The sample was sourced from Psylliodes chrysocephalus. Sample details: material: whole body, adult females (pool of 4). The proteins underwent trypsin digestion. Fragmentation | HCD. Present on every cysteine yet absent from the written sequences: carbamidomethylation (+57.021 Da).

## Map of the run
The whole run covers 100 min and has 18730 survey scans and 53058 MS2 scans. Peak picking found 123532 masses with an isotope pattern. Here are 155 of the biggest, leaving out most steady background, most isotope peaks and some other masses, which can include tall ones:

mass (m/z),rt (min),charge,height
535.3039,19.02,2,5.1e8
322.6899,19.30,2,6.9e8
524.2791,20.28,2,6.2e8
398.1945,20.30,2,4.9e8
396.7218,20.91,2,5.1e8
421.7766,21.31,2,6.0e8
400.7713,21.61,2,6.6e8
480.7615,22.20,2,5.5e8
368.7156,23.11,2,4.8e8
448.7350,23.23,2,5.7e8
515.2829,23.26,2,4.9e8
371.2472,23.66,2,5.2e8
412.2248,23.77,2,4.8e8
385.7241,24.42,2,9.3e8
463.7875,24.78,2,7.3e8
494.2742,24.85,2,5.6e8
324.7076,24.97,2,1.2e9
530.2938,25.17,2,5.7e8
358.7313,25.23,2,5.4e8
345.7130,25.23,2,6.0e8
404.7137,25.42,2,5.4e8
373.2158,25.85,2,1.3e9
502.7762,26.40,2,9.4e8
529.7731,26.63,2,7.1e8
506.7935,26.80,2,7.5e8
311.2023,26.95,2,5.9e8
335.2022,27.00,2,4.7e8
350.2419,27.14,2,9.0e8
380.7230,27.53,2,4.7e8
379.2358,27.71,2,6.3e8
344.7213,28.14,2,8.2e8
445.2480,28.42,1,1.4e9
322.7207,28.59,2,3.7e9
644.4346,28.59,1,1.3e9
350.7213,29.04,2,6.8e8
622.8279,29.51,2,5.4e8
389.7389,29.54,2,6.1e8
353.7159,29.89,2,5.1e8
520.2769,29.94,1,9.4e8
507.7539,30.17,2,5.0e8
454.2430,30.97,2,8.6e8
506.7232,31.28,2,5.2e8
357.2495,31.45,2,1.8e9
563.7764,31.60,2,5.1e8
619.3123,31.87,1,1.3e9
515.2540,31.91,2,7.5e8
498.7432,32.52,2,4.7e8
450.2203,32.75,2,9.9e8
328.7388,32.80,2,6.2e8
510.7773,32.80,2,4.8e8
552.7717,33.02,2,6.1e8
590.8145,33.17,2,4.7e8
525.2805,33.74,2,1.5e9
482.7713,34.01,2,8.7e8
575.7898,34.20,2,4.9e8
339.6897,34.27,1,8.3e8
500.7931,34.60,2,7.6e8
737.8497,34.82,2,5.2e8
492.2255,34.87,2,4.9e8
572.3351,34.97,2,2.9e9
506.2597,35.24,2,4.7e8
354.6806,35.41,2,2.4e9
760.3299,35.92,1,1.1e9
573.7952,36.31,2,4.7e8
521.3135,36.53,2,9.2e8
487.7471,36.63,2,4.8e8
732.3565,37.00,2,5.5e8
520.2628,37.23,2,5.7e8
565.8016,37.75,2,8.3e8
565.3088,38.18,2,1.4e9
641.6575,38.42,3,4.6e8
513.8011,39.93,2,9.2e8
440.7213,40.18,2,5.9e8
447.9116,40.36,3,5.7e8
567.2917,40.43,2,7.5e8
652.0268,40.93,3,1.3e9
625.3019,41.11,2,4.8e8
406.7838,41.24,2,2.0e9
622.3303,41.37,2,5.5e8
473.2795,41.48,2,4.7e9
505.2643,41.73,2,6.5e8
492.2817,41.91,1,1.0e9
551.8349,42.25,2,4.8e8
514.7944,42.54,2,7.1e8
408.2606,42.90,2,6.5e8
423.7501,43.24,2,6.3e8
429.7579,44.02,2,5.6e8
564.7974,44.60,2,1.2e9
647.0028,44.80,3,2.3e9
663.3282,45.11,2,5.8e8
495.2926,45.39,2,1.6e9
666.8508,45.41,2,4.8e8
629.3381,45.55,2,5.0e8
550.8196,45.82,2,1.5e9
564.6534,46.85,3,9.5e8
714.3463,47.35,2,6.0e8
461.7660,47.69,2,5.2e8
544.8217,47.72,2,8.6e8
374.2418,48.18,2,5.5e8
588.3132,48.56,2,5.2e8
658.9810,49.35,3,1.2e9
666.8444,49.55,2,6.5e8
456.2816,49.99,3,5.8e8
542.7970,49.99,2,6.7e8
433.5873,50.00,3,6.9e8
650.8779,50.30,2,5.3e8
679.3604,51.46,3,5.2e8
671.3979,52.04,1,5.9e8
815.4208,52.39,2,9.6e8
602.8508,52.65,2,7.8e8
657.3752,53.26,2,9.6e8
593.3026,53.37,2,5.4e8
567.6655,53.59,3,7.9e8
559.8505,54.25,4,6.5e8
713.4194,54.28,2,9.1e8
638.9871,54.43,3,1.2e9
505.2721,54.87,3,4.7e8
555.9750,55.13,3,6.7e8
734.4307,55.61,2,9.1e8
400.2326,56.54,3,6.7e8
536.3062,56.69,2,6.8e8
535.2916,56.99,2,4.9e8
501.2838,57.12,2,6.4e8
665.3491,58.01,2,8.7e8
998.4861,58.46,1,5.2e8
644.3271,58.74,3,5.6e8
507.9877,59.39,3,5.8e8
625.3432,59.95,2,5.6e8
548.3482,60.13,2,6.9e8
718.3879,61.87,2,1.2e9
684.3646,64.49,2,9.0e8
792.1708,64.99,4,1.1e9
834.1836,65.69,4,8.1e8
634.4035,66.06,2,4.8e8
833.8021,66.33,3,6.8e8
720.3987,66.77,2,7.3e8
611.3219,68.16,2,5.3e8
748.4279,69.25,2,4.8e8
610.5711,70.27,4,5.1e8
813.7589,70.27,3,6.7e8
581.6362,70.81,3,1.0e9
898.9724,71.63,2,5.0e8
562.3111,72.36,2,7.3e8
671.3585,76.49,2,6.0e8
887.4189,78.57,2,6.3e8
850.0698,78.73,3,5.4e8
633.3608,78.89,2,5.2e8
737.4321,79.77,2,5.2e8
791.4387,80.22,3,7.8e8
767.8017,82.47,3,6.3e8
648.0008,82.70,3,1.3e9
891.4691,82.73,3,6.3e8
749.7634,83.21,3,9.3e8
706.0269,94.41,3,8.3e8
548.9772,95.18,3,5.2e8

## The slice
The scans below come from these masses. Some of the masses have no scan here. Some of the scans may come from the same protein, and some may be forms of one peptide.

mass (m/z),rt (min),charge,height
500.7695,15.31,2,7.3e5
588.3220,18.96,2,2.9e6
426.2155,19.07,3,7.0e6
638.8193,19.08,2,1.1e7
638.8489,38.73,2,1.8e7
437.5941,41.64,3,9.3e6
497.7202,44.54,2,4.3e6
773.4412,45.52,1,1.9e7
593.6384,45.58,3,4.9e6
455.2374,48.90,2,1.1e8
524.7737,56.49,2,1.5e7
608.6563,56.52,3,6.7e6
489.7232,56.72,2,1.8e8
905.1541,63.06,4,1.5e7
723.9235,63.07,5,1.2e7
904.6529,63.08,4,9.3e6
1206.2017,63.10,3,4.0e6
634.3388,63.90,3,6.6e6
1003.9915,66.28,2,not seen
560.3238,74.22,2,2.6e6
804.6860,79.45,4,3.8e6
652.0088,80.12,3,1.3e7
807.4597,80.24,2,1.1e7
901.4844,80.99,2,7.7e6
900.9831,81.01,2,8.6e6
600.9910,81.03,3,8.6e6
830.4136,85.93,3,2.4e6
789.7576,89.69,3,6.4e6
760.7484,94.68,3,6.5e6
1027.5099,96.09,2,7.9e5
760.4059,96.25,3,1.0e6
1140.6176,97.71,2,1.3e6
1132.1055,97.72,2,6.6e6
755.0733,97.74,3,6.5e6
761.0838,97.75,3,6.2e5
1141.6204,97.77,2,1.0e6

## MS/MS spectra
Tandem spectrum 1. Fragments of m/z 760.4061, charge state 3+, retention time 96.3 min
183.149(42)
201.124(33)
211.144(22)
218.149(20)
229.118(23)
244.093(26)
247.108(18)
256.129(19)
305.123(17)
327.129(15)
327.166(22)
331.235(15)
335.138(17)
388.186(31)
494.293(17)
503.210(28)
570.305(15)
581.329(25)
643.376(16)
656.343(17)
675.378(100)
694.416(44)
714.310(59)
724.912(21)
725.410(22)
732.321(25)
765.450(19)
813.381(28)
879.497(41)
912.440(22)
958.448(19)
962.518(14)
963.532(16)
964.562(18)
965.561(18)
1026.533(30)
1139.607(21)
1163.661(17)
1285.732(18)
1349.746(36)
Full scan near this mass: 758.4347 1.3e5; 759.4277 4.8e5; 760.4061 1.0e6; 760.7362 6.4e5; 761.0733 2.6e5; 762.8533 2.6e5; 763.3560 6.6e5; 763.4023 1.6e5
Ions assigned:
ion	m/z
y2 +AK	218.149
y3 +L	331.235
y4 +Y	494.293
y5 +S	581.329
y6 +L	694.416
y7 +A	765.450
y8 +N	879.497
y9 +M(ox)	1026.533
y10 +L	1139.607
y10²⁺	570.305
y12 +PI	1349.746
y12²⁺	675.378
y13²⁺ +V	724.912
b3 +(pyro)-QYL	388.186
b4 +D	503.210
b6 +QT	732.321
y2-NH3	201.124
y12-CH4SO²⁺	643.376
b6-H2O	714.310
b7-H2O	813.381
b8-H2O	912.440
a2	247.108
internal-PI-CO	183.149
internal-PI	211.144
internal-LD	229.118
internal-DQ	244.093
internal-PILM(ox)NA	656.343
y13²⁺ isotope	725.410
Match: (pyro)-QYLDQTVVPILM(ox)NALSYLAK [very strong, 99%]
From: Dpy-30-like protein (PSYICH_LOCUS4060, A0A9P0G918)

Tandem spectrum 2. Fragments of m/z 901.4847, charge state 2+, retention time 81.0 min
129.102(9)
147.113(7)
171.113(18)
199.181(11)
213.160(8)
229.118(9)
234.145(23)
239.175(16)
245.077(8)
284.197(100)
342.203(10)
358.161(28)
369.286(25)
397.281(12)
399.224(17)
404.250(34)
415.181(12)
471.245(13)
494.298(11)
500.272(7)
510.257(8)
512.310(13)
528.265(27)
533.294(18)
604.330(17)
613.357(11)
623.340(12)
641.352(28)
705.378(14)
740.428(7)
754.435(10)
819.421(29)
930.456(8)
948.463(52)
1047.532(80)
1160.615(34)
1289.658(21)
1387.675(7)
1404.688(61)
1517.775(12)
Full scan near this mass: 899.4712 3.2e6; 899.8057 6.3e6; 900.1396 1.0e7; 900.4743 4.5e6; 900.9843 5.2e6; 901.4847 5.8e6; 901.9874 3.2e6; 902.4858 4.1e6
Ions assigned:
ion	m/z
y1 +K	147.113
y2 +S	234.145
y4 +GL	404.250
y5 +E	533.294
y6 +A	604.330
y7 +T	705.378
y8 +N	819.421
y9 +E	948.463
y10 +V	1047.532
y11 +I	1160.615
y12 +E	1289.658
y13 +D	1404.688
y14 +I	1517.775
b2 +LG	171.113
b3 +L	284.197
b4 +I	397.281
b5 +D	512.310
b6 +E	641.352
b7 +I	754.435
y1-H2O	129.102
y9-H2O	930.456
b5-H2O	494.298
b6-H2O	623.340
a4	369.286
a6	613.357
internal-IV	213.160
internal-ID	229.118
internal-DE	245.077
internal-LID	342.203
internal-IDE	358.161
internal-GLID	399.224
internal-LIDE	471.245
Match: LGLIDEIVENTAEGLSK as its M+1 isotope [very strong, 99%]
From: Enoyl-CoA delta isomerase 1, mitochondrial (PSYICH_LOCUS1667, A0A9P0G3N5)

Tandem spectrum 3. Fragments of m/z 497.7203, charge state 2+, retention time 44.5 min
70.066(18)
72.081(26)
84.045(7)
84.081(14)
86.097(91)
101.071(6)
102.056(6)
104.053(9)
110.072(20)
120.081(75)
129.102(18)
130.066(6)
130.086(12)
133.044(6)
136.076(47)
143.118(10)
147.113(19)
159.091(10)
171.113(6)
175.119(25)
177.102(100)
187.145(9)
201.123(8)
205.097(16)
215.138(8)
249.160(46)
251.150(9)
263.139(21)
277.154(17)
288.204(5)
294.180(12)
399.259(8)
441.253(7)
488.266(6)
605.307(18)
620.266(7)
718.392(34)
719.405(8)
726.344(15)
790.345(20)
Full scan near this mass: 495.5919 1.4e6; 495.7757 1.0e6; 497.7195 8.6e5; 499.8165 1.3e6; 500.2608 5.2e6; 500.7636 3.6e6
Ions assigned:
ion	m/z
y1 +K	147.113
y2 +F	294.180
y3 +F	441.253
y6 +SDM(ox)	790.345
b2 +GF	205.097
y1-H2O	129.102
y1-NH3	130.086
y2-NH3	277.154
y6-CH4SO	726.344
a2	177.102
imm. K-NH3	84.081
imm. M	104.053
imm. F	120.081
Match: GFSDM(ox)FFK [very strong, 99%]
From: Ferritin (PSYICH_LOCUS2636, A0A9P0CF50)

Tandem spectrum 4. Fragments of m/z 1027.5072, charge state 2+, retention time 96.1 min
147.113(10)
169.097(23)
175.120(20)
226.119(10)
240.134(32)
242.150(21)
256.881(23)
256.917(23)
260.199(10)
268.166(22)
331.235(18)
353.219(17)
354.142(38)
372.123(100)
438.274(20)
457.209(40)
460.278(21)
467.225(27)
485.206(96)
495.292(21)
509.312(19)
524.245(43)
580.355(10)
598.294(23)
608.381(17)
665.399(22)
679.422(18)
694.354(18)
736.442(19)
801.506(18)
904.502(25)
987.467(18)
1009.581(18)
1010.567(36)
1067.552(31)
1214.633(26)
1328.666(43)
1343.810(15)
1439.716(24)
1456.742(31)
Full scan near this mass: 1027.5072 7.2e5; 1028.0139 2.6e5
Ions assigned:
ion	m/z
y1 +K	147.113
y2 +L	260.199
y3 +A	331.235
y4 +E	460.278
y8	904.502
y9 +Y	1067.552
y10 +F	1214.633
y11 +N	1328.666
y12 +Q	1456.742
b3 +(pyro)-QME	372.123
b4 +L	485.206
b5 +L	598.294
b8 +QNF	987.467
y12-NH3	1439.716
internal-LQ	242.150
Match: (pyro)-QMELLQNFYETTLEALK [very strong, 99%]
From: COP9 signalosome complex subunit 2 (PSYICH_LOCUS4504, A0A9P0CJE3)

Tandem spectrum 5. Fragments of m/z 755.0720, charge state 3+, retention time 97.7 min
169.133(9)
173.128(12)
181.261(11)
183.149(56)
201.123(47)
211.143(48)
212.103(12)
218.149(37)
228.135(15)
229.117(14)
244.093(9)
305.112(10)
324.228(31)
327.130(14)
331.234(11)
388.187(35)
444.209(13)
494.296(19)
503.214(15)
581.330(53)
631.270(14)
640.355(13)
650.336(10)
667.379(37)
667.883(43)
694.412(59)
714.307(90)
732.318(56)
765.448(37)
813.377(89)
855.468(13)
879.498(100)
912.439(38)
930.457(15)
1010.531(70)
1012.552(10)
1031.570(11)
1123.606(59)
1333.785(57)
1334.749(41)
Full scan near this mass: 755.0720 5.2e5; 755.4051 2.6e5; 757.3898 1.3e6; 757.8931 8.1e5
Against scan 1, this peptide measures about 16.00 Da lighter. The peaks in common include that scan's b6, y2, y3, y4, y5, y6, y7 and y8. Shifted by that mass, divided by the ion's charge: scan 1's y9 to 1010.531, y10 to 1123.606, y12²⁺ to 667.379.
Ions assigned:
ion	m/z
y2 +AK	218.149
y3 +L	331.234
y4 +Y	494.296
y5 +S	581.330
y6 +L	694.412
y7 +A	765.448
y8 +N	879.498
y9 +M	1010.531
y10 +L	1123.606
y12²⁺ +PI	667.379
b3 +(pyro)-QYL	388.187
b4 +D	503.214
b5 +Q	631.270
b6 +T	732.318
b8 +VV	930.457
y2-NH3	201.123
b6-H2O	714.307
b7-H2O	813.377
b8-H2O	912.439
internal-PI-CO	183.149
internal-PI	211.143
internal-LD	229.117
internal-DQ	244.093
internal-PIL	324.228
internal-DQTV	444.209
y12²⁺ isotope	667.883
Match: (pyro)-QYLDQTVVPILMNALSYLAK [very strong, 99%]
From: Dpy-30-like protein (PSYICH_LOCUS4060, A0A9P0G918)

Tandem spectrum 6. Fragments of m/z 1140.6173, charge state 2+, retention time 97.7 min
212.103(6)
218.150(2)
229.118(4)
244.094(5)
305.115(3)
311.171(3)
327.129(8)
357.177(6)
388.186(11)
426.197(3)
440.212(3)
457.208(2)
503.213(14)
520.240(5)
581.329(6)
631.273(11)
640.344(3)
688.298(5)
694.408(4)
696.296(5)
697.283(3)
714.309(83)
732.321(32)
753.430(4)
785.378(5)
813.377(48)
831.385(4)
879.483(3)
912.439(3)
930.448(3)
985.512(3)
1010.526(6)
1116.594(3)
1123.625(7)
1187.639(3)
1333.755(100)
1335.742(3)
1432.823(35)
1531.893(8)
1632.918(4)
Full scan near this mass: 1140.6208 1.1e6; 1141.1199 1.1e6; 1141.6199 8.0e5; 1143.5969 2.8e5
Compared with scan 5, the neutral mass is about 17.03 Da heavier. Recurring here: that scan's y2, y5, y6, y8, y9 and y10. Shifted by that mass: that scan's b4 to 520.240.
Ions assigned:
ion	m/z
y2 +AK	218.150
y5 +SYL	581.329
y6 +L	694.408
y8 +NA	879.483
y9 +M	1010.526
y10 +L	1123.625
y12 +PI	1333.755
y13 +V	1432.823
y14 +V	1531.893
y15 +T	1632.918
b4	520.240
b3-NH3	388.186
b4-NH3	503.213
b5-NH3	631.273
b6-NH3	732.321
b7-NH3	831.385
b8-NH3	930.448
internal-LD	229.118
internal-DQ	244.094
internal-LDQ	357.177
internal-PILMNA	640.344
Match: QYLDQTVVPILMNALSYLAK [very strong, 99%]
From: Dpy-30-like protein (PSYICH_LOCUS4060, A0A9P0G918)

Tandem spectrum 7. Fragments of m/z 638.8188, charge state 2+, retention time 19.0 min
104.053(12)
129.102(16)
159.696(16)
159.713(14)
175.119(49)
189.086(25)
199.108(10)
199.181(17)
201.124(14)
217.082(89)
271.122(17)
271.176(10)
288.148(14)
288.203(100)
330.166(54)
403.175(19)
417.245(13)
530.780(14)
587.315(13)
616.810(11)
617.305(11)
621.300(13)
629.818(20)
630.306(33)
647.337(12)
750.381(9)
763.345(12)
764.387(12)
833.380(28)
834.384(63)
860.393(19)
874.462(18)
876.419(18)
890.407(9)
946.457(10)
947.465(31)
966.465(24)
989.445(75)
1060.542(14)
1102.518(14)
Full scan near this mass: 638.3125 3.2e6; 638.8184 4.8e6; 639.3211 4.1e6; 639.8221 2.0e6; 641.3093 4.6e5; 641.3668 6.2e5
Ions assigned:
ion	m/z
y1 +R	175.119
y2 +L	288.203
y3 +E	417.245
y5 +TE	647.337
y7 +QV	874.462
b2 +MR	288.148
b3 +D	403.175
b5 +QV	630.306
b7 +TE	860.393
b8 +E	989.445
b9 +L	1102.518
y2-NH3	271.176
b2-NH3	271.122
precursor-H2O²⁺	629.818
internal-VT	201.124
internal-VTE	330.166
imm. M	104.053
Match: MRDQVTEELR [very strong, 99%]
From: Ferritin (PSYICH_LOCUS2636, A0A9P0CF50)

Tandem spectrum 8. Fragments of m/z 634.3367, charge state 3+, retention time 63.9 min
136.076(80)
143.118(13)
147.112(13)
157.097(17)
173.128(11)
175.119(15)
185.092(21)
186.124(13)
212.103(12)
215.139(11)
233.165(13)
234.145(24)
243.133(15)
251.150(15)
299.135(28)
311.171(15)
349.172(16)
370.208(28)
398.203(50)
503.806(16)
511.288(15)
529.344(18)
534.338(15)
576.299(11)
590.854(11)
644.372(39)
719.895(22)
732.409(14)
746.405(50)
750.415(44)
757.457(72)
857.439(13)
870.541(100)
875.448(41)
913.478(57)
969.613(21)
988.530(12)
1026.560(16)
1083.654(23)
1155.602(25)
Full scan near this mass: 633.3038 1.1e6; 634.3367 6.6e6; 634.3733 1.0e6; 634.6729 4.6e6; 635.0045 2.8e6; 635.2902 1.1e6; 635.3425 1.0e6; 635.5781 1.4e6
Ions assigned:
ion	m/z
y1 +K	147.112
y2 +S	234.145
y3 +D	349.172
y5 +NL	576.299
y7 +LG	746.405
y8 +E	875.448
y9 +L	988.530
b2 +IH	251.150
b5 +LGI	534.338
b7 +SE	750.415
b8 +Y	913.478
b9 +L	1026.560
b10 +E	1155.602
y8-H2O	857.439
b7-H2O	732.409
internal-LE-CO	215.139
internal-LE	243.133
imm. Y	136.076
Match: IHLGISEYLELGNLDSK [very strong, 99%]
From: GDP-mannose 4,6-dehydratase (PSYICH_LOCUS6972, A0A9P0GD18)

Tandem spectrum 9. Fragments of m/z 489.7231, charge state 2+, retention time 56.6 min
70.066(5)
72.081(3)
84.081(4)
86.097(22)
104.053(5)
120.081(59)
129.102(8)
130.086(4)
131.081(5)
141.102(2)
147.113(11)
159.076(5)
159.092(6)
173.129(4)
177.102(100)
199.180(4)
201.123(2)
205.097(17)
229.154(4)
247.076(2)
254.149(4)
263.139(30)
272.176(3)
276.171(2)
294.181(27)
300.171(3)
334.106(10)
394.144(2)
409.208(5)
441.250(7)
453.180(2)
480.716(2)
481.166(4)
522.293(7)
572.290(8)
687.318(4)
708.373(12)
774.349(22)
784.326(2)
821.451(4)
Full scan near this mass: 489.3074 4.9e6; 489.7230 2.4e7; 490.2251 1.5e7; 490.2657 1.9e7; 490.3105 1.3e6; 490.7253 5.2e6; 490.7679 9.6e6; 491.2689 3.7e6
Against scan 3, the neutral mass is about 15.99 Da lighter. Recurring here: that scan's b2, y1, y2 and y3. Shifted by that mass: scan 3's y6 to 774.349.
Ions assigned:
ion	m/z
y1 +K	147.113
y2 +F	294.181
y3 +F	441.250
y4 +M	572.290
y5 +D	687.318
y6 +S	774.349
b2 +GF	205.097
y1-H2O	129.102
y1-NH3	130.086
y2-H2O	276.171
a2	177.102
precursor-H2O²⁺	480.716
internal-DM	247.076
internal-SDM	334.106
internal-DMF	394.144
imm. K-NH3	84.081
imm. M	104.053
imm. F	120.081
Match: GFSDMFFK [very strong, 99%]
From: Ferritin (PSYICH_LOCUS2636, A0A9P0CF50)

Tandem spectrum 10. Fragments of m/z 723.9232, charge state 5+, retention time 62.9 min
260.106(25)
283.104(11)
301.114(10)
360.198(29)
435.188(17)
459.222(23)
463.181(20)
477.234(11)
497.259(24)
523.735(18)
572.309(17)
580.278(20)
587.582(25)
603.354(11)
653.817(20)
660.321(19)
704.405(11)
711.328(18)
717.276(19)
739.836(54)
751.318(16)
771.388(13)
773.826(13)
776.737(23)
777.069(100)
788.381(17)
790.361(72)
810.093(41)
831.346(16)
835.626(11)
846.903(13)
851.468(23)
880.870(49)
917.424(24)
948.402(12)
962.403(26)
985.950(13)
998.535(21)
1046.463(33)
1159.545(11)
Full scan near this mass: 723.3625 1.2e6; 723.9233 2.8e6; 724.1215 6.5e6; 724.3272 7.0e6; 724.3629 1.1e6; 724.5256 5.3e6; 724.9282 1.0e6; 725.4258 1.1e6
Ions assigned:
ion	m/z
y3 +GQR	360.198
y4 +H	497.259
y5 +Y	660.321
y6 +Q	788.381
y7 +E	917.424
y8 +E	1046.463
y8²⁺	523.735
y9 +L	1159.545
y9²⁺	580.278
y10²⁺ +F	653.817
y11²⁺ +D	711.328
y12²⁺ +G	739.836
y13²⁺ +T	790.361
y14²⁺ +L	846.903
y16²⁺ +DY	985.950
b2 +VC	260.106
b12²⁺	717.276
b13²⁺ +L	773.826
b15²⁺ +VD	880.870
b15³⁺	587.582
b16²⁺ +Y	962.403
Match: VCEDGSSFNHYHLVDYLTGDFLEEQYHGQR [very strong, 99%]
From: Ferritin (PSYICH_LOCUS2636, A0A9P0CF50)

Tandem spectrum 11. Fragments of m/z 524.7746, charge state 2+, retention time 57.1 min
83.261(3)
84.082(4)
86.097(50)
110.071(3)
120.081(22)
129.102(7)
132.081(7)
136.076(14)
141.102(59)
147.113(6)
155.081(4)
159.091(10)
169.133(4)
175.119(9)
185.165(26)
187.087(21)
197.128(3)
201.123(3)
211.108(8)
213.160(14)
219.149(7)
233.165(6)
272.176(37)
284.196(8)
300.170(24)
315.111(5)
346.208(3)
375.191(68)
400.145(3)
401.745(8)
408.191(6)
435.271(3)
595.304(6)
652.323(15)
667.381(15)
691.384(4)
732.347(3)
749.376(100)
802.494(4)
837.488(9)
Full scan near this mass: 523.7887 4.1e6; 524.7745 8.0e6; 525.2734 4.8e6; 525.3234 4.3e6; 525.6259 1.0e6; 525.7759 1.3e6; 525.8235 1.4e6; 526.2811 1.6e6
Ions assigned:
ion	m/z
y1 +R	175.119
y3 +LF	435.271
y4 +C	595.304
y5 +G	652.323
y6 +P	749.376
y6²⁺	375.191
b2 +LW	300.170
y6-NH3	732.347
a2	272.176
internal-PG	155.081
internal-PGC	315.111
imm. L/I	86.097
imm. F	120.081
imm. W	159.091
Match: LWPGCLFR [very strong, 99%]
From: Cellulase (PSYICH_LOCUS15006, A0A9P0DB65)

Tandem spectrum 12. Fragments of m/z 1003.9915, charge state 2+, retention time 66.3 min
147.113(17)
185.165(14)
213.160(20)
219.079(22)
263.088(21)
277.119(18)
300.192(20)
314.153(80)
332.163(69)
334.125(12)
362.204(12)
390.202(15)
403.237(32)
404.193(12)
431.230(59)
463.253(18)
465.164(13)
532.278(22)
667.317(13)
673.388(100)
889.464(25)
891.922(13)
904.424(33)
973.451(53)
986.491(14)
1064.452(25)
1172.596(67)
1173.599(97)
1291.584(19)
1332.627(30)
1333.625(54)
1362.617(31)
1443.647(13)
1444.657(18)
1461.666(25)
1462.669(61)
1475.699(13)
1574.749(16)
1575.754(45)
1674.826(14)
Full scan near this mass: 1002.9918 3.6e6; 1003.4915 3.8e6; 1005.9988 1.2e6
Ions assigned:
ion	m/z
y1 +K	147.113
y8	904.424
y9 +C	1064.452
y11 +NL	1291.584
y12 +A	1362.617
y13 +I	1475.699
b2 +FE	277.119
b3 +L	390.202
b5 +AA	532.278
a3	362.204
Match: FELAAIANLCPETTEEAK [strong, 90%]
From: DNA-directed RNA polymerase II subunit RPB4 (PSYICH_LOCUS5891, A0A9P0CS49)

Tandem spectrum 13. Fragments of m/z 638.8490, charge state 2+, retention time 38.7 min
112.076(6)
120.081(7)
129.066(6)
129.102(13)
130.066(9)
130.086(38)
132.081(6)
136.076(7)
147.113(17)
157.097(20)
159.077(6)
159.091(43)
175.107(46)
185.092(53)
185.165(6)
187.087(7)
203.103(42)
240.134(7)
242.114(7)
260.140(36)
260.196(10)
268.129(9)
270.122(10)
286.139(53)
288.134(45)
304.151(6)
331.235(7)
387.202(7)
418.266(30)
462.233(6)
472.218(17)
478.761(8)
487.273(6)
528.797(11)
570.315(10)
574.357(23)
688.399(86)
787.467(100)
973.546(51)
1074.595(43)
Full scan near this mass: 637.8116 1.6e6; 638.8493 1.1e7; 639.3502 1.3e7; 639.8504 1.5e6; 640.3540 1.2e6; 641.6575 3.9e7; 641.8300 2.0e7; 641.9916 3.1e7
Ions assigned:
ion	m/z
y1 +K	147.113
y2 +L	260.196
y3 +A	331.235
y4 +S	418.266
y6 +GV	574.357
y7 +N	688.399
y8 +V	787.467
y9 +W	973.546
y9²⁺	487.273
y10 +T	1074.595
b2 +TT	203.103
b3 +T	304.151
y1-H2O	129.102
y1-NH3	130.086
y9-NH3²⁺	478.761
y10-H2O²⁺	528.797
b2-H2O	185.092
b3-H2O	286.139
b4-H2O	472.218
a2	175.107
internal-GV	157.097
internal-SA	159.077
internal-TW-CO	260.140
internal-TW-H2O	270.122
internal-TW	288.134
internal-TWV	387.202
imm. W	159.091
Match: TTTWVNGVSALK [very strong, 99%]
From: Ferritin (PSYICH_LOCUS2636, A0A9P0CF50)

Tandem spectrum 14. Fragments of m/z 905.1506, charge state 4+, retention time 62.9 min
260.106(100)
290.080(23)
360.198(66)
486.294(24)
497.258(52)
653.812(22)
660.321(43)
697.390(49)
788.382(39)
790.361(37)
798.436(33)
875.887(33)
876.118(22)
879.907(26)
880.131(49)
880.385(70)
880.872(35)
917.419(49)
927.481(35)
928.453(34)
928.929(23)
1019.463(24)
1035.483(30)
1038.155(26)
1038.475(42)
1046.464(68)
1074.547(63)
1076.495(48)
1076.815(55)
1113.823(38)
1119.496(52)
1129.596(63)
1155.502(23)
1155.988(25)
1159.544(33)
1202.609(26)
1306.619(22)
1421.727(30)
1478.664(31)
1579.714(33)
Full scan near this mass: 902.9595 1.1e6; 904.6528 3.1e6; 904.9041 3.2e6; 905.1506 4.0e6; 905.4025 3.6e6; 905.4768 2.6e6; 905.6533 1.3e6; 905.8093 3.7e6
Ions assigned:
ion	m/z
y3 +GQR	360.198
y4 +H	497.258
y5 +Y	660.321
y6 +Q	788.382
y7 +E	917.419
y8 +E	1046.464
y9 +L	1159.544
y10 +F	1306.619
y10²⁺	653.812
y12 +GD	1478.664
y13 +T	1579.714
y13²⁺	790.361
y17²⁺	1035.483
y27³⁺	1076.495
y28³⁺ +E	1119.496
b2 +VC	260.106
b15²⁺	880.872
b20²⁺	1155.502
internal-CE	290.080
Match: VCEDGSSFNHYHLVDYLTGDFLEEQYHGQR as its M+2 isotope [strong, 90%]; alternatively VCEDGSSFN(deam)HYHLVDYLTGDFLEEQYHGQR as its M+1 isotope [very weak, 10%]
The extra dalton could be deamidation or an isotope peak.
From: Ferritin (PSYICH_LOCUS2636, A0A9P0CF50)

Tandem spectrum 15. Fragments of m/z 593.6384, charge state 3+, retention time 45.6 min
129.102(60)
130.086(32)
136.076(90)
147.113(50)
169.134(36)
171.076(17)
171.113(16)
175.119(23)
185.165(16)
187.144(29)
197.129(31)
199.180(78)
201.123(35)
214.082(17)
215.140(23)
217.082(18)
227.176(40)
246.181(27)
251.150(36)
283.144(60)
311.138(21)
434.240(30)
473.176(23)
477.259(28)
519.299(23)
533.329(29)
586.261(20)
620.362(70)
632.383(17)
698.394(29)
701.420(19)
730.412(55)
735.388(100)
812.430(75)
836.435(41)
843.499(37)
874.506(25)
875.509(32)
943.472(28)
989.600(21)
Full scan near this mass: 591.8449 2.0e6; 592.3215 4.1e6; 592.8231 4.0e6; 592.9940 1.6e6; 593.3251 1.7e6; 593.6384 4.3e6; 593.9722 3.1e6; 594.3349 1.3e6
Ions assigned:
ion	m/z
y1 +K	147.113
y2 +V	246.181
y5 +SSL	533.329
y6 +S	620.362
y7 +D	735.388
y8 +T	836.435
b2 +LL	227.176
b7	812.430
b8 +M	943.472
y1-H2O	129.102
y1-NH3	130.086
y4-NH3²⁺	215.140
a2	199.180
internal-SL	201.123
internal-TD	217.082
internal-LH	251.150
internal-HYGD	473.176
imm. Y	136.076
Match: LLLHYGDMTDSSSLVK [very strong, 99%]
From: GDP-mannose 4,6-dehydratase (PSYICH_LOCUS6972, A0A9P0GD18)

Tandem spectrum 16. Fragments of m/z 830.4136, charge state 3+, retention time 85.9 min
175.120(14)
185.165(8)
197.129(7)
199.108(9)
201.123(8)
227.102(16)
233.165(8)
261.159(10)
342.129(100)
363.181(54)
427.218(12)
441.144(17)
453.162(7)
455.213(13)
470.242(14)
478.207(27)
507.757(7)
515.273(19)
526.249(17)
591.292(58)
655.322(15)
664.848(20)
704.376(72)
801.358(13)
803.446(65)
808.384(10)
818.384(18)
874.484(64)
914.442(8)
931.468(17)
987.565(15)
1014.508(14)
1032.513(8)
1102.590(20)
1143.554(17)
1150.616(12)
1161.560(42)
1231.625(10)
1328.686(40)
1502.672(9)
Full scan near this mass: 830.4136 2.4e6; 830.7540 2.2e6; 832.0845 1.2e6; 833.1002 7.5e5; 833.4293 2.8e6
Ions assigned:
ion	m/z
y1 +R	175.120
y3 +GM	363.181
y4 +D	478.207
y5 +I	591.292
y6 +L	704.376
y7 +V	803.446
y8 +A	874.484
y9 +L	987.565
y10 +D	1102.590
y11 +E	1231.625
y12 +P	1328.686
y12²⁺	664.848
b5	470.242
b7 +AN	655.322
b8 +Y	818.384
b9 +L	931.468
b10 +T	1032.513
b11 +E	1161.560
b14 +PED	1502.672
b8-NH3	801.358
b9-NH3	914.442
b10-H2O	1014.508
b11-H2O	1143.554
internal-EP-CO	199.108
internal-EP	227.102
internal-PED	342.129
internal-PEDL	455.213
internal-PEDLA	526.249
Match: APAMVANYLTEPEDLAVLIDGMR [strong, 90%]
From: Glucose-methanol-choline oxidoreductase N-terminal domain-containing protein (PSYICH_LOCUS2984, A0A9P0CIF5)

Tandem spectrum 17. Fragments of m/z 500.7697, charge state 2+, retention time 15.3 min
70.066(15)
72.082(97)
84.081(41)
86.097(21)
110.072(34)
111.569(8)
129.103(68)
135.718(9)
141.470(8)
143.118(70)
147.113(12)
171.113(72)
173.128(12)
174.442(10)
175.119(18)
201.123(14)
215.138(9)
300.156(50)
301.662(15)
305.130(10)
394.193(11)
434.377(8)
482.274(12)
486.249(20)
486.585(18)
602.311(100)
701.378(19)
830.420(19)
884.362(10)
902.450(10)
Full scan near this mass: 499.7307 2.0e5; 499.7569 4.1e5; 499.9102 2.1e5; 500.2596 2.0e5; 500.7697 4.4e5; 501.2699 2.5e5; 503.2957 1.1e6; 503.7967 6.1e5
Ions assigned:
ion	m/z
y1 +K	147.113
y5	602.311
y5²⁺	301.662
y6 +V	701.378
y7 +E	830.420
b2 +VA	171.113
b3 +E	300.156
y1-H2O	129.103
a2	143.118
imm. P	70.066
imm. V	72.082
imm. K-NH3	84.081
Match: VAEVPQTEK [moderate, 75%]
From: GDP-mannose 4,6-dehydratase (PSYICH_LOCUS6972, A0A9P0GD18), if the peptide is right

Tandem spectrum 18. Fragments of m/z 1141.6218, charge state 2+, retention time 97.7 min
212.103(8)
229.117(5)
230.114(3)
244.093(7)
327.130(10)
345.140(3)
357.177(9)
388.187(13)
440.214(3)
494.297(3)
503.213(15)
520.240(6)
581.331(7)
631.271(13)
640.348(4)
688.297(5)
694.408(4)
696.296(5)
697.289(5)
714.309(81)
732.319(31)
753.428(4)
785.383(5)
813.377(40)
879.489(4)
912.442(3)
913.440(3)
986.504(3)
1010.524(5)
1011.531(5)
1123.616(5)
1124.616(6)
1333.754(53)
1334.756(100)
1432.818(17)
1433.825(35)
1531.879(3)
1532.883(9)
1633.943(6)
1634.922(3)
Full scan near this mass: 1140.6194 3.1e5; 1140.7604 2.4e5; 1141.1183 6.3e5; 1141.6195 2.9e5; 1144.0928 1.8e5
Ions assigned:
ion	m/z
y4	494.297
y5 +S	581.331
y6 +L	694.408
y8 +NA	879.489
y9 +M	1010.524
y10 +L	1123.616
y12 +PI	1333.754
y13 +V	1432.818
y14 +V	1531.879
b4	520.240
b3-NH3	388.187
b4-NH3	503.213
b5-NH3	631.271
b6-NH3	732.319
internal-DQT-H2O	327.130
internal-DQT	345.140
internal-LDQ	357.177
internal-PILMNA	640.348
y9 isotope	1011.531
y10 isotope	1124.616
y12 isotope	1334.756
y13 isotope	1433.825
y14 isotope	1532.883
Match: QYLDQTVVPILMNALSYLAK as its M+2 isotope [very strong, 99%]
From: Dpy-30-like protein (PSYICH_LOCUS4060, A0A9P0G918)

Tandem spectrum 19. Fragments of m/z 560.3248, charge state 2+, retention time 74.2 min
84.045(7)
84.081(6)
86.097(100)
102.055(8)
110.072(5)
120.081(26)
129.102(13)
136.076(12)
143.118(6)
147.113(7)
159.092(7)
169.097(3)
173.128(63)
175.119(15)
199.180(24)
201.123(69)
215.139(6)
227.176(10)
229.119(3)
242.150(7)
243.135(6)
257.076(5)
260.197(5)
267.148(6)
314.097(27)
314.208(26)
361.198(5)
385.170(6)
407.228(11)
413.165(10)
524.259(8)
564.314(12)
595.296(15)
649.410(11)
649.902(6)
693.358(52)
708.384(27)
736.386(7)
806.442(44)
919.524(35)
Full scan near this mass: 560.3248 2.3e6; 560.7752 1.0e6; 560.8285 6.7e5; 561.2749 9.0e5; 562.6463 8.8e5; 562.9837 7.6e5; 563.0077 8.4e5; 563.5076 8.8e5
Ions assigned:
ion	m/z
y1 +R	175.119
y4 +ELF	564.314
y5 +E	693.358
y6 +I	806.442
y7 +L	919.524
b2 +SL	201.123
b3 +L	314.208
a2	173.128
internal-LL-CO	199.180
internal-IE-CO	215.139
internal-LL	227.176
internal-IE	243.135
imm. E-H2O	84.045
imm. L/I	86.097
imm. E	102.055
imm. F	120.081
Match: SLLIEELFR [very strong, 99%]
From: BED-type domain-containing protein (PSYICH_LOCUS2268, A0A9P0CHM4)

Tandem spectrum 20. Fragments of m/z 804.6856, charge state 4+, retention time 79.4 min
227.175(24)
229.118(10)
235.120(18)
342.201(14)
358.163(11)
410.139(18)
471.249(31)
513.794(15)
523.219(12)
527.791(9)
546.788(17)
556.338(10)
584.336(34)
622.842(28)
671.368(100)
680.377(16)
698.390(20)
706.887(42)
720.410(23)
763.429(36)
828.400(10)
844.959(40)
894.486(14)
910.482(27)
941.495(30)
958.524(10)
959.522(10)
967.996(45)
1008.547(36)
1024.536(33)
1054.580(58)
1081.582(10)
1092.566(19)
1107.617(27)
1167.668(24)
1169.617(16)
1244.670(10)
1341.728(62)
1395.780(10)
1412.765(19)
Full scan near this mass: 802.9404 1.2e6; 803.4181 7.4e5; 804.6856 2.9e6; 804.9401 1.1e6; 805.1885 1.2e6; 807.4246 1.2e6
Ions assigned:
ion	m/z
y5	680.377
y8 +NTL	1008.547
y9 +V	1107.617
y10 +H	1244.670
y10²⁺	622.842
y11 +P	1341.728
y11²⁺	671.368
y12 +A	1412.765
y12²⁺	706.887
y13²⁺ +I	763.429
y14²⁺ +Y	844.959
y15²⁺ +M	910.482
y16²⁺ +D	967.996
y17²⁺ +L	1024.536
b2 +LL	227.175
b3 +D	342.201
b4 +E	471.249
b5 +I	584.336
b8 +KDN	941.495
b9 +L	1054.580
b9²⁺	527.791
b10 +L	1167.668
b12 +LD	1395.780
b12²⁺	698.390
a5	556.338
internal-LD	229.118
internal-PH	235.120
internal-LDE	358.163
internal-DMY	410.139
internal-LDMY	523.219
Match: LLDEIKDNLLLDMYIAPHVNTLYTQIR as its M+1 isotope [very strong, 99%]
From: PCI domain-containing protein (PSYICH_LOCUS722, A0A9P0CFV2)

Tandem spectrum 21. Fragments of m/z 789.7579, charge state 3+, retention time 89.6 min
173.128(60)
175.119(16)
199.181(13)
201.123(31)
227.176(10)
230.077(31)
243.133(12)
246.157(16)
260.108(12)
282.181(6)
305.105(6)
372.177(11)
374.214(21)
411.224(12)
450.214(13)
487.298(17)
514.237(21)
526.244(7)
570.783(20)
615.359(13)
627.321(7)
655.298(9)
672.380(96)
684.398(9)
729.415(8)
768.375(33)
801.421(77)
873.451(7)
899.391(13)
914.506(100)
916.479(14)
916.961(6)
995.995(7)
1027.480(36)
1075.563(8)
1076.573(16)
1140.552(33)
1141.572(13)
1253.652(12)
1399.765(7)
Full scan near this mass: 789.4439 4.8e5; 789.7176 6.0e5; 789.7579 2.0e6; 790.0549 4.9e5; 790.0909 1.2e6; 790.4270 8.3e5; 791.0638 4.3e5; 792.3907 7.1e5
Ions assigned:
ion	m/z
y1 +R	175.119
y2 +A	246.157
y3 +Q	374.214
y4 +I	487.298
y5 +Q	615.359
y6 +G	672.380
y7 +E	801.421
y8 +L	914.506
y12	1399.765
b2 +TV	201.123
y19-NH3²⁺	1075.563
a2	173.128
internal-LI-CO	199.181
internal-LI	227.176
internal-LE	243.133
internal-MQ	260.108
internal-PAL	282.181
internal-PALE	411.224
internal-PALEDE	655.298
Match: TVPALEDELMQLILEGQIQAR [very strong, 99%]
From: PCI domain-containing protein (PSYICH_LOCUS722, A0A9P0CFV2)

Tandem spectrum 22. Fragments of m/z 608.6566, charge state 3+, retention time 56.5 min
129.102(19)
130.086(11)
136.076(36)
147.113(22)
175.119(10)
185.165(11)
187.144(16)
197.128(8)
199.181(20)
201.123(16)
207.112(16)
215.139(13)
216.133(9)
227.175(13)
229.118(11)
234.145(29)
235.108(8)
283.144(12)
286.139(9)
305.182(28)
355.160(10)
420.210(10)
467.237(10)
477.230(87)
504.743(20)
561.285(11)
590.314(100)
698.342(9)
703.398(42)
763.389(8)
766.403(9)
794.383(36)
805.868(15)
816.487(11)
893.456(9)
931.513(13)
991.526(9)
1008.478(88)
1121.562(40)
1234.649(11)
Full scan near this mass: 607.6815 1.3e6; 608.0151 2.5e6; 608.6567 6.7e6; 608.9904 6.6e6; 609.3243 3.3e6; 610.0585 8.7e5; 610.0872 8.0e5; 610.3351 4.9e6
Ions assigned:
ion	m/z
y1 +K	147.113
y2 +S	234.145
y3 +A	305.182
y4 +D	420.210
y5 +G	477.230
y6 +L	590.314
y7 +L	703.398
y8 +L	816.487
y9 +D	931.513
b3 +YFR	467.237
b6 +PTE	794.383
b7 +V	893.456
b8 +D	1008.478
b8²⁺	504.743
b9 +L	1121.562
b9²⁺	561.285
b10 +L	1234.649
y1-H2O	129.102
y1-NH3	130.086
y2-H2O	216.133
a2	283.144
internal-LL-CO	199.181
internal-EV-CO	201.123
internal-LL	227.175
internal-EV	229.118
internal-LGD	286.139
imm. Y	136.076
Match: YFRPTEVDLLLGDASK [very strong, 99%]
From: GDP-mannose 4,6-dehydratase (PSYICH_LOCUS6972, A0A9P0GD18)

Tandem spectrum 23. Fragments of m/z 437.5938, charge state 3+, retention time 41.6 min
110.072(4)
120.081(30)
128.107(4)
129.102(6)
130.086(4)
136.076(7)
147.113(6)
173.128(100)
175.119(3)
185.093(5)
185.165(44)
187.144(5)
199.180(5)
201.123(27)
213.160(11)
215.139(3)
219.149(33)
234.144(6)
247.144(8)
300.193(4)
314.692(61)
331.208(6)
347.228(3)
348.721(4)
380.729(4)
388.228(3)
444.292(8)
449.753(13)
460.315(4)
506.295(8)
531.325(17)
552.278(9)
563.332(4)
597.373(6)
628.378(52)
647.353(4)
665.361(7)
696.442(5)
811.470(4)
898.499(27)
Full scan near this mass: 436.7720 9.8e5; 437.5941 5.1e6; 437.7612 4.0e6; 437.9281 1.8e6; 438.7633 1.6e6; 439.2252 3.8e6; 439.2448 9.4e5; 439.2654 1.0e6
Ions assigned:
ion	m/z
y1 +K	147.113
y2 +S	234.144
y3 +L	347.228
y4 +L	460.315
y5 +H	597.373
y6 +V	696.442
y6²⁺	348.721
y7 +D	811.470
y8 +S	898.499
y8²⁺	449.753
y9²⁺ +I	506.295
b2 +SI	201.123
b3 +V	300.193
y1-H2O	129.102
y1-NH3	130.086
a2	173.128
imm. H	110.072
Match: SIVISDVHLLSK [very strong, 99%]
From: Molybdenum cofactor biosynthesis protein 1 (PSYICH_LOCUS13744, A0A9P0GKZ0)

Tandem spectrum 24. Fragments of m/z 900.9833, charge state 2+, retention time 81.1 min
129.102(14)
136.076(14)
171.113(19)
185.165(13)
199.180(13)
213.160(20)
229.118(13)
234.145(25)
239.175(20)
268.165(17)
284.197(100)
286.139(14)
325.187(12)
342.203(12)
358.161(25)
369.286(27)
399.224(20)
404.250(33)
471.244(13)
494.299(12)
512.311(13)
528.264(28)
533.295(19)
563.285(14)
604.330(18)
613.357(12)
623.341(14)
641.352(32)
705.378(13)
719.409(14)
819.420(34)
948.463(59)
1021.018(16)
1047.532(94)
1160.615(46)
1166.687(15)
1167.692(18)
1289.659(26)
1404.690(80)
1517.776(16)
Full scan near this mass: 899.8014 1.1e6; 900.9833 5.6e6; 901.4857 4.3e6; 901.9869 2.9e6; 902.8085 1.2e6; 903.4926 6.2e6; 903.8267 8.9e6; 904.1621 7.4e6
Ions assigned:
ion	m/z
y2 +SK	234.145
y4 +GL	404.250
y5 +E	533.295
y6 +A	604.330
y7 +T	705.378
y8 +N	819.420
y9 +E	948.463
y10 +V	1047.532
y11 +I	1160.615
y12 +E	1289.659
y13 +D	1404.690
y14 +I	1517.776
b2 +LG	171.113
b3 +L	284.197
b5 +ID	512.311
b6 +E	641.352
y1-H2O	129.102
b5-H2O	494.299
b6-H2O	623.341
a6	613.357
internal-IV-CO	185.165
internal-IV	213.160
internal-ID	229.118
internal-LID	342.203
internal-IDE	358.161
internal-GLID	399.224
internal-LIDE	471.244
Match: LGLIDEIVENTAEGLSK [very strong, 99%]
From: Enoyl-CoA delta isomerase 1, mitochondrial (PSYICH_LOCUS1667, A0A9P0G3N5)

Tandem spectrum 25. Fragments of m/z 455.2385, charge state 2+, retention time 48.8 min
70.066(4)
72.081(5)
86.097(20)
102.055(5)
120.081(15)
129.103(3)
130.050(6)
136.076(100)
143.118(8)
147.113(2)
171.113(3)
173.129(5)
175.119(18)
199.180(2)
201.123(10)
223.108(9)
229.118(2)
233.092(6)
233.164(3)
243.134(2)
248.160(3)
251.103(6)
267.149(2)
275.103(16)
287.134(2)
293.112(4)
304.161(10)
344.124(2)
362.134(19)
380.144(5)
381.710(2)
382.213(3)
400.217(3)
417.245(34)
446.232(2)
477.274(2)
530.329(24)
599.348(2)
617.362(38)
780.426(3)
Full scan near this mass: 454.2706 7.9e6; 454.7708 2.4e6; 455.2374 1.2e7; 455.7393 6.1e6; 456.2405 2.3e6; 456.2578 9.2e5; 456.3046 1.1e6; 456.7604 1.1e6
Ions assigned:
ion	m/z
y1 +K	147.113
y5	617.362
y6 +Y	780.426
b2 +EY	293.112
y1-H2O	129.103
y5-H2O	599.348
y6-H2O²⁺	381.710
b2-H2O	275.103
a1	102.055
precursor-H2O²⁺	446.232
imm. V	72.081
imm. Y	136.076
Match: EYVNEKK [very weak, 30%]
From: Formin-like protein (PSYICH_LOCUS15628, A0A9P0DB93), if the peptide is right

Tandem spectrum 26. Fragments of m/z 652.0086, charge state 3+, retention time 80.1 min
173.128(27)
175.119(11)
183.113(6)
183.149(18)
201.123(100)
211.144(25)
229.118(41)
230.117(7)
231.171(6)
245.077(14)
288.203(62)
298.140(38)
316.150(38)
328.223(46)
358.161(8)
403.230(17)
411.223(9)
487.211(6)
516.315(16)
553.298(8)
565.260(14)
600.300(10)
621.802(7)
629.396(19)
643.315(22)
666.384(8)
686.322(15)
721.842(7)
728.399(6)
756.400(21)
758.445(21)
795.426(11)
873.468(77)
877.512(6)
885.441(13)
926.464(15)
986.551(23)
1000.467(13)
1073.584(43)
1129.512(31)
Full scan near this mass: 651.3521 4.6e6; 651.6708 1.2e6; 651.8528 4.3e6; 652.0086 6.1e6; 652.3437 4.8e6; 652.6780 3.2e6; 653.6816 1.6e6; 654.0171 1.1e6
Ions assigned: nothing assigned
Match: not identified

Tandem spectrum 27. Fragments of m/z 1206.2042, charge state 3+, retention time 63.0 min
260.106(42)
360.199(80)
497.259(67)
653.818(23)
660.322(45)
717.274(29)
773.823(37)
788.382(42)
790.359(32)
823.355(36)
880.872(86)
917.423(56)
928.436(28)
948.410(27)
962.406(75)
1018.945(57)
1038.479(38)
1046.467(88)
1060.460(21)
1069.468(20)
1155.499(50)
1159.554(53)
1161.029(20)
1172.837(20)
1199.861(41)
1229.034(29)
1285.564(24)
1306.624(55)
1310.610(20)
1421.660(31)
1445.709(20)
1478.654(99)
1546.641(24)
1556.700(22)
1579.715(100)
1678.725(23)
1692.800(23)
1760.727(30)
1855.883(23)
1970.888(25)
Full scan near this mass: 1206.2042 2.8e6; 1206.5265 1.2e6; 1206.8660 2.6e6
Ions assigned:
ion	m/z
y3 +GQR	360.199
y4 +H	497.259
y5 +Y	660.322
y6 +Q	788.382
y7 +E	917.423
y8 +E	1046.467
y9 +L	1159.554
y10 +F	1306.624
y10²⁺	653.818
y11 +D	1421.660
y12 +G	1478.654
y13 +T	1579.715
y13²⁺	790.359
y14 +L	1692.800
y15 +Y	1855.883
y15²⁺	928.436
y16 +D	1970.888
y21²⁺	1310.610
y26²⁺	1556.700
y28²⁺ +ED	1678.725
b2 +VC	260.106
b12²⁺	717.274
b13 +L	1546.641
b13²⁺	773.823
b14²⁺ +V	823.355
b15 +D	1760.727
b15²⁺	880.872
b16²⁺ +Y	962.406
b17²⁺ +L	1018.945
b18²⁺ +T	1069.468
b20²⁺ +GD	1155.499
b21²⁺ +F	1229.034
b22²⁺ +L	1285.564
b18-H2O²⁺	1060.460
precursor-H2O³⁺	1199.861
Match: VCEDGSSFNHYHLVDYLTGDFLEEQYHGQR as its M+1 isotope [very strong, 99%]
From: Ferritin (PSYICH_LOCUS2636, A0A9P0CF50)

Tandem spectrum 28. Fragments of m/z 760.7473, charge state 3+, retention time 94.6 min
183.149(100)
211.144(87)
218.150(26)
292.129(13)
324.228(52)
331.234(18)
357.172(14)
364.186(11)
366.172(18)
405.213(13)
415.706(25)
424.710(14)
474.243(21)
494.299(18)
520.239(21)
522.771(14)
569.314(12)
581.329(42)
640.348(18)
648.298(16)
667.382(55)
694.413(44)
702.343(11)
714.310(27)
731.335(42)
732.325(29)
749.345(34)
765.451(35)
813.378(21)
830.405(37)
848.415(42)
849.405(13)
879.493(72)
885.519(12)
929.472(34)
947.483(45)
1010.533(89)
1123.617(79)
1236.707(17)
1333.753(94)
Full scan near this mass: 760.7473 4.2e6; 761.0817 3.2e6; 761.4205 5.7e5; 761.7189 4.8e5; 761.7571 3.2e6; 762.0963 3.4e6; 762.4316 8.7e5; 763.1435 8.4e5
The same neutral mass as scan 6, in a different charge state, but 3 min earlier. Shared peaks include that scan's b4, y2, y5, y6, y8, y9, y10 and y12.
Ions assigned:
ion	m/z
y2 +AK	218.150
y3 +L	331.234
y4 +Y	494.299
y5 +S	581.329
y6 +L	694.413
y7 +A	765.451
y8 +N	879.493
y9 +M	1010.533
y10 +L	1123.617
y11 +I	1236.707
y12 +P	1333.753
y12²⁺	667.382
b2 +QY	292.129
b3 +L	405.213
b4 +D	520.239
b5 +Q	648.298
b6 +T	749.345
b7 +V	848.415
b8 +V	947.483
b6-H2O	731.335
b6-NH3	732.325
b7-H2O	830.405
b8-H2O	929.472
internal-PI-CO	183.149
internal-PI	211.144
internal-PIL	324.228
internal-LSY	364.186
internal-PILMN	569.314
internal-PILMNA	640.348
Match: QYLDQTVVPILMNALSYLAK [very strong, 99%]
From: Dpy-30-like protein (PSYICH_LOCUS4060, A0A9P0G918)

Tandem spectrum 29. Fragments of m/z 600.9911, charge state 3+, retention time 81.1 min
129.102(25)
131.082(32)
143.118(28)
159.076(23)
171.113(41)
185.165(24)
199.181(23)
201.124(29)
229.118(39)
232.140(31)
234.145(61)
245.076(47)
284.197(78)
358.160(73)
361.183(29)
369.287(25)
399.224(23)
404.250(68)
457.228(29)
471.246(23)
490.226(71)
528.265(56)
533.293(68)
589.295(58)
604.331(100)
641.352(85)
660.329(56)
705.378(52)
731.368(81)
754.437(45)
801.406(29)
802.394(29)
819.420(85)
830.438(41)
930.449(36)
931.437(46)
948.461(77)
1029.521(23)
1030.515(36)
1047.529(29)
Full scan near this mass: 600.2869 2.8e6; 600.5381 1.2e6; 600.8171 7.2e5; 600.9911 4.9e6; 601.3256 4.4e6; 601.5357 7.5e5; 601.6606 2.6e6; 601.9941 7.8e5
The same neutral mass as scan 24, in a different charge state and at about the same time. Recurring here: scan 24's y2, y4, y5, y6, y7, y8, y9 and y10.
Ions assigned:
ion	m/z
y2 +SK	234.145
y4 +GL	404.250
y5 +E	533.293
y6 +A	604.331
y7 +T	705.378
y8 +N	819.420
y9 +E	948.461
y10 +V	1047.529
b2 +LG	171.113
b3 +L	284.197
b6 +IDE	641.352
b7 +I	754.437
y1-H2O	129.102
y8-H2O	801.406
y8-NH3	802.394
y9-H2O	930.449
y9-NH3	931.437
y10-H2O	1029.521
a2	143.118
internal-LS	201.124
internal-ID	229.118
internal-DE	245.076
internal-IDE	358.160
internal-GLID	399.224
internal-DEIV	457.228
internal-LIDE	471.246
Match: LGLIDEIVENTAEGLSK [very strong, 99%]
From: Enoyl-CoA delta isomerase 1, mitochondrial (PSYICH_LOCUS1667, A0A9P0G3N5)

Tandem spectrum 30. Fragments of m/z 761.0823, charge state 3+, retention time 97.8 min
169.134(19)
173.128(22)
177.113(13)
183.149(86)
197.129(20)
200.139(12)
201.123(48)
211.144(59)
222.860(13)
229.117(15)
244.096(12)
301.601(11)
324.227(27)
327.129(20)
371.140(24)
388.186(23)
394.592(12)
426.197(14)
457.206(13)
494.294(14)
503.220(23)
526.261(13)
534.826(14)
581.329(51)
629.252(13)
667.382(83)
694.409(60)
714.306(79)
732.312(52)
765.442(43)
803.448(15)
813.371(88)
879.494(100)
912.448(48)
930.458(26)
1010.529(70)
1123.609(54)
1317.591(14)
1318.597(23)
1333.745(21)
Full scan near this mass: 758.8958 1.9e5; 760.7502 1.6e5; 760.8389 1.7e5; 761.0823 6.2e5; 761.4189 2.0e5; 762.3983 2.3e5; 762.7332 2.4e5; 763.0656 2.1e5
Ions assigned:
ion	m/z
y4	494.294
y5 +S	581.329
y6 +L	694.409
y7 +A	765.442
y8 +N	879.494
y9 +M	1010.529
y10 +L	1123.609
y12 +PI	1333.745
y12²⁺	667.382
y2-H2O	200.139
y2-NH3	201.123
b3-NH3	388.186
b6-NH3	732.312
b8-NH3	930.458
internal-VP-CO	169.134
internal-PI-CO	183.149
internal-VP	197.129
internal-PI	211.144
internal-LD	229.117
internal-PIL	324.227
Match: QYLDQTVVPILMNALSYLAK as its M+1 isotope [strong, 85%]; alternatively Q(deam)YLDQTVVPILMNALSYLAK [very weak, 5%]
The extra dalton could be deamidation or an isotope peak.
From: Dpy-30-like protein (PSYICH_LOCUS4060, A0A9P0G918)

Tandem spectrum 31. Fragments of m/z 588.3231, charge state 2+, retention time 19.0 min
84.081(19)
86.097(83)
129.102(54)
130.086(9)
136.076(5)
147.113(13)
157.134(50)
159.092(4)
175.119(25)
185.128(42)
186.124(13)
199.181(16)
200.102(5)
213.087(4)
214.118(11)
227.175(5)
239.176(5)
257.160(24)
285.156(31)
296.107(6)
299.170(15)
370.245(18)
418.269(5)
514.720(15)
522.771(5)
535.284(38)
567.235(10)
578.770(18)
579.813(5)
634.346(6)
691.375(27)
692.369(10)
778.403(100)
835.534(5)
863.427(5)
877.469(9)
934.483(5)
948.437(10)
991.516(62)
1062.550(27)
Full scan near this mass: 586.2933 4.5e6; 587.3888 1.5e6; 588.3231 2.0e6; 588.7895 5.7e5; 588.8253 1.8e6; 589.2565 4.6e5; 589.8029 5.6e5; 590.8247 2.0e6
Ions assigned:
ion	m/z
y1 +R	175.119
y5	535.284
y6 +V	634.346
y7 +G	691.375
y8 +S	778.403
y9 +V	877.469
y10 +G	934.483
y11 +G	991.516
y12 +A	1062.550
b2 +IA	185.128
b4 +GG	299.170
y12-H2O²⁺	522.771
a2	157.134
precursor-NH3²⁺	579.813
internal-GGV	214.118
internal-AGGV	285.156
imm. L/I	86.097
Match: IAGGVSGVGTTTR [very strong, 99%]
From: Cellulase (PSYICH_LOCUS15006, A0A9P0DB65)

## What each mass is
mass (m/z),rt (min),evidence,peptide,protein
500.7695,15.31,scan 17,VAEVPQTEK (uncertain),"GDP-mannose 4,6-dehydratase (A0A9P0GD18), if the peptide is right"
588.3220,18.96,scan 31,IAGGVSGVGTTTR,Cellulase (A0A9P0DB65)
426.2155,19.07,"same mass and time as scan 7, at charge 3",MRDQVTEELR,Ferritin (A0A9P0CF50)
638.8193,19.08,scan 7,MRDQVTEELR,Ferritin (A0A9P0CF50)
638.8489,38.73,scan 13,TTTWVNGVSALK,Ferritin (A0A9P0CF50)
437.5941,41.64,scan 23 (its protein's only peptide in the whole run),SIVISDVHLLSK,Molybdenum cofactor biosynthesis protein 1 (A0A9P0GKZ0) (rests on one peptide)
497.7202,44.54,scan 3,GFSDM(ox)FFK,Ferritin (A0A9P0CF50)
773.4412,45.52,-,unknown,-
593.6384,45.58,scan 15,LLLHYGDMTDSSSLVK,"GDP-mannose 4,6-dehydratase (A0A9P0GD18)"
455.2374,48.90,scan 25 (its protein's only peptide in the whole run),EYVNEKK (only a guess),"Formin-like protein (A0A9P0DB93), if the peptide is right (rests on one peptide)"
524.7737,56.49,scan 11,LWPGCLFR,Cellulase (A0A9P0DB65)
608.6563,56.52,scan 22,YFRPTEVDLLLGDASK,"GDP-mannose 4,6-dehydratase (A0A9P0GD18)"
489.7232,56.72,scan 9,GFSDMFFK,Ferritin (A0A9P0CF50)
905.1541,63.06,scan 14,VCEDGSSFNHYHLVDYLTGDFLEEQYHGQR as its M+2 isotope,Ferritin (A0A9P0CF50)
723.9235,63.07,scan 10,VCEDGSSFNHYHLVDYLTGDFLEEQYHGQR,Ferritin (A0A9P0CF50)
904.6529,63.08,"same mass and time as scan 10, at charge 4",VCEDGSSFNHYHLVDYLTGDFLEEQYHGQR,Ferritin (A0A9P0CF50)
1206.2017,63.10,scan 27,VCEDGSSFNHYHLVDYLTGDFLEEQYHGQR as its M+1 isotope,Ferritin (A0A9P0CF50)
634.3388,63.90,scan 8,IHLGISEYLELGNLDSK,"GDP-mannose 4,6-dehydratase (A0A9P0GD18)"
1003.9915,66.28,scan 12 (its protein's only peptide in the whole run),FELAAIANLCPETTEEAK,DNA-directed RNA polymerase II subunit RPB4 (A0A9P0CS49) (rests on one peptide)
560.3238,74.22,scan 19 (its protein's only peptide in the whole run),SLLIEELFR,BED-type domain-containing protein (A0A9P0CHM4) (rests on one peptide)
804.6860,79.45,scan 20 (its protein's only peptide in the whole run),LLDEIKDNLLLDMYIAPHVNTLYTQIR as its M+1 isotope,PCI domain-containing protein (A0A9P0CFV2) (rests on one peptide)
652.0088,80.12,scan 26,unknown,-
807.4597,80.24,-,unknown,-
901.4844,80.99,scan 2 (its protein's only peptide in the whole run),LGLIDEIVENTAEGLSK as its M+1 isotope,"Enoyl-CoA delta isomerase 1, mitochondrial (A0A9P0G3N5) (rests on one peptide)"
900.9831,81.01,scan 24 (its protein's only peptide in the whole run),LGLIDEIVENTAEGLSK,"Enoyl-CoA delta isomerase 1, mitochondrial (A0A9P0G3N5) (rests on one peptide)"
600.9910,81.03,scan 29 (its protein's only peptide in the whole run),LGLIDEIVENTAEGLSK,"Enoyl-CoA delta isomerase 1, mitochondrial (A0A9P0G3N5) (rests on one peptide)"
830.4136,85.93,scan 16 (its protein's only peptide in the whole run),APAMVANYLTEPEDLAVLIDGMR,Glucose-methanol-choline oxidoreductase N-terminal domain-containing protein (A0A9P0CIF5) (rests on one peptide)
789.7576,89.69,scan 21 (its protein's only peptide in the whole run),TVPALEDELMQLILEGQIQAR,PCI domain-containing protein (A0A9P0CFV2) (rests on one peptide)
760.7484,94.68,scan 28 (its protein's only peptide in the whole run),QYLDQTVVPILMNALSYLAK,Dpy-30-like protein (A0A9P0G918) (rests on one peptide)
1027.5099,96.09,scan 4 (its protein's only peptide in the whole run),(pyro)-QMELLQNFYETTLEALK,COP9 signalosome complex subunit 2 (A0A9P0CJE3) (rests on one peptide)
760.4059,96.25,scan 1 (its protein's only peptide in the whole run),(pyro)-QYLDQTVVPILM(ox)NALSYLAK,Dpy-30-like protein (A0A9P0G918) (rests on one peptide)
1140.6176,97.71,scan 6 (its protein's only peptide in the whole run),QYLDQTVVPILMNALSYLAK,Dpy-30-like protein (A0A9P0G918) (rests on one peptide)
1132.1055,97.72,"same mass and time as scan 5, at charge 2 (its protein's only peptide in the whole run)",(pyro)-QYLDQTVVPILMNALSYLAK,Dpy-30-like protein (A0A9P0G918) (rests on one peptide)
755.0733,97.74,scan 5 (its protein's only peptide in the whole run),(pyro)-QYLDQTVVPILMNALSYLAK,Dpy-30-like protein (A0A9P0G918) (rests on one peptide)
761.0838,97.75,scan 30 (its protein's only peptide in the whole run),QYLDQTVVPILMNALSYLAK as its M+1 isotope,Dpy-30-like protein (A0A9P0G918) (rests on one peptide)
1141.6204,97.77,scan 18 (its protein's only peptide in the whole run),QYLDQTVVPILMNALSYLAK as its M+2 isotope,Dpy-30-like protein (A0A9P0G918) (rests on one peptide)

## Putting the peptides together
- Scans 3, 7, 9, 10, 13, 14 and 27: 4 peptides of Ferritin (PSYICH_LOCUS2636, A0A9P0CF50). These scans cover residues 45-54, 75-82, 120-131 and 150-179 of its 212 residues.
- Scans 8, 15 and 22: 3 peptides of GDP-mannose 4,6-dehydratase (PSYICH_LOCUS6972, A0A9P0GD18). These scans cover residues 64-79, 214-230 and 307-322 of its 356 residues. Scan 17 may belong here too.
- Scans 11 and 31: 2 peptides of Cellulase (PSYICH_LOCUS15006, A0A9P0DB65). These scans cover residues 26-38 and 201-208 of its 243 residues.
- Scans 20 and 21: 2 peptides of PCI domain-containing protein (PSYICH_LOCUS722, A0A9P0CFV2). These scans cover residues 333-359 and 385-405 of its 473 residues.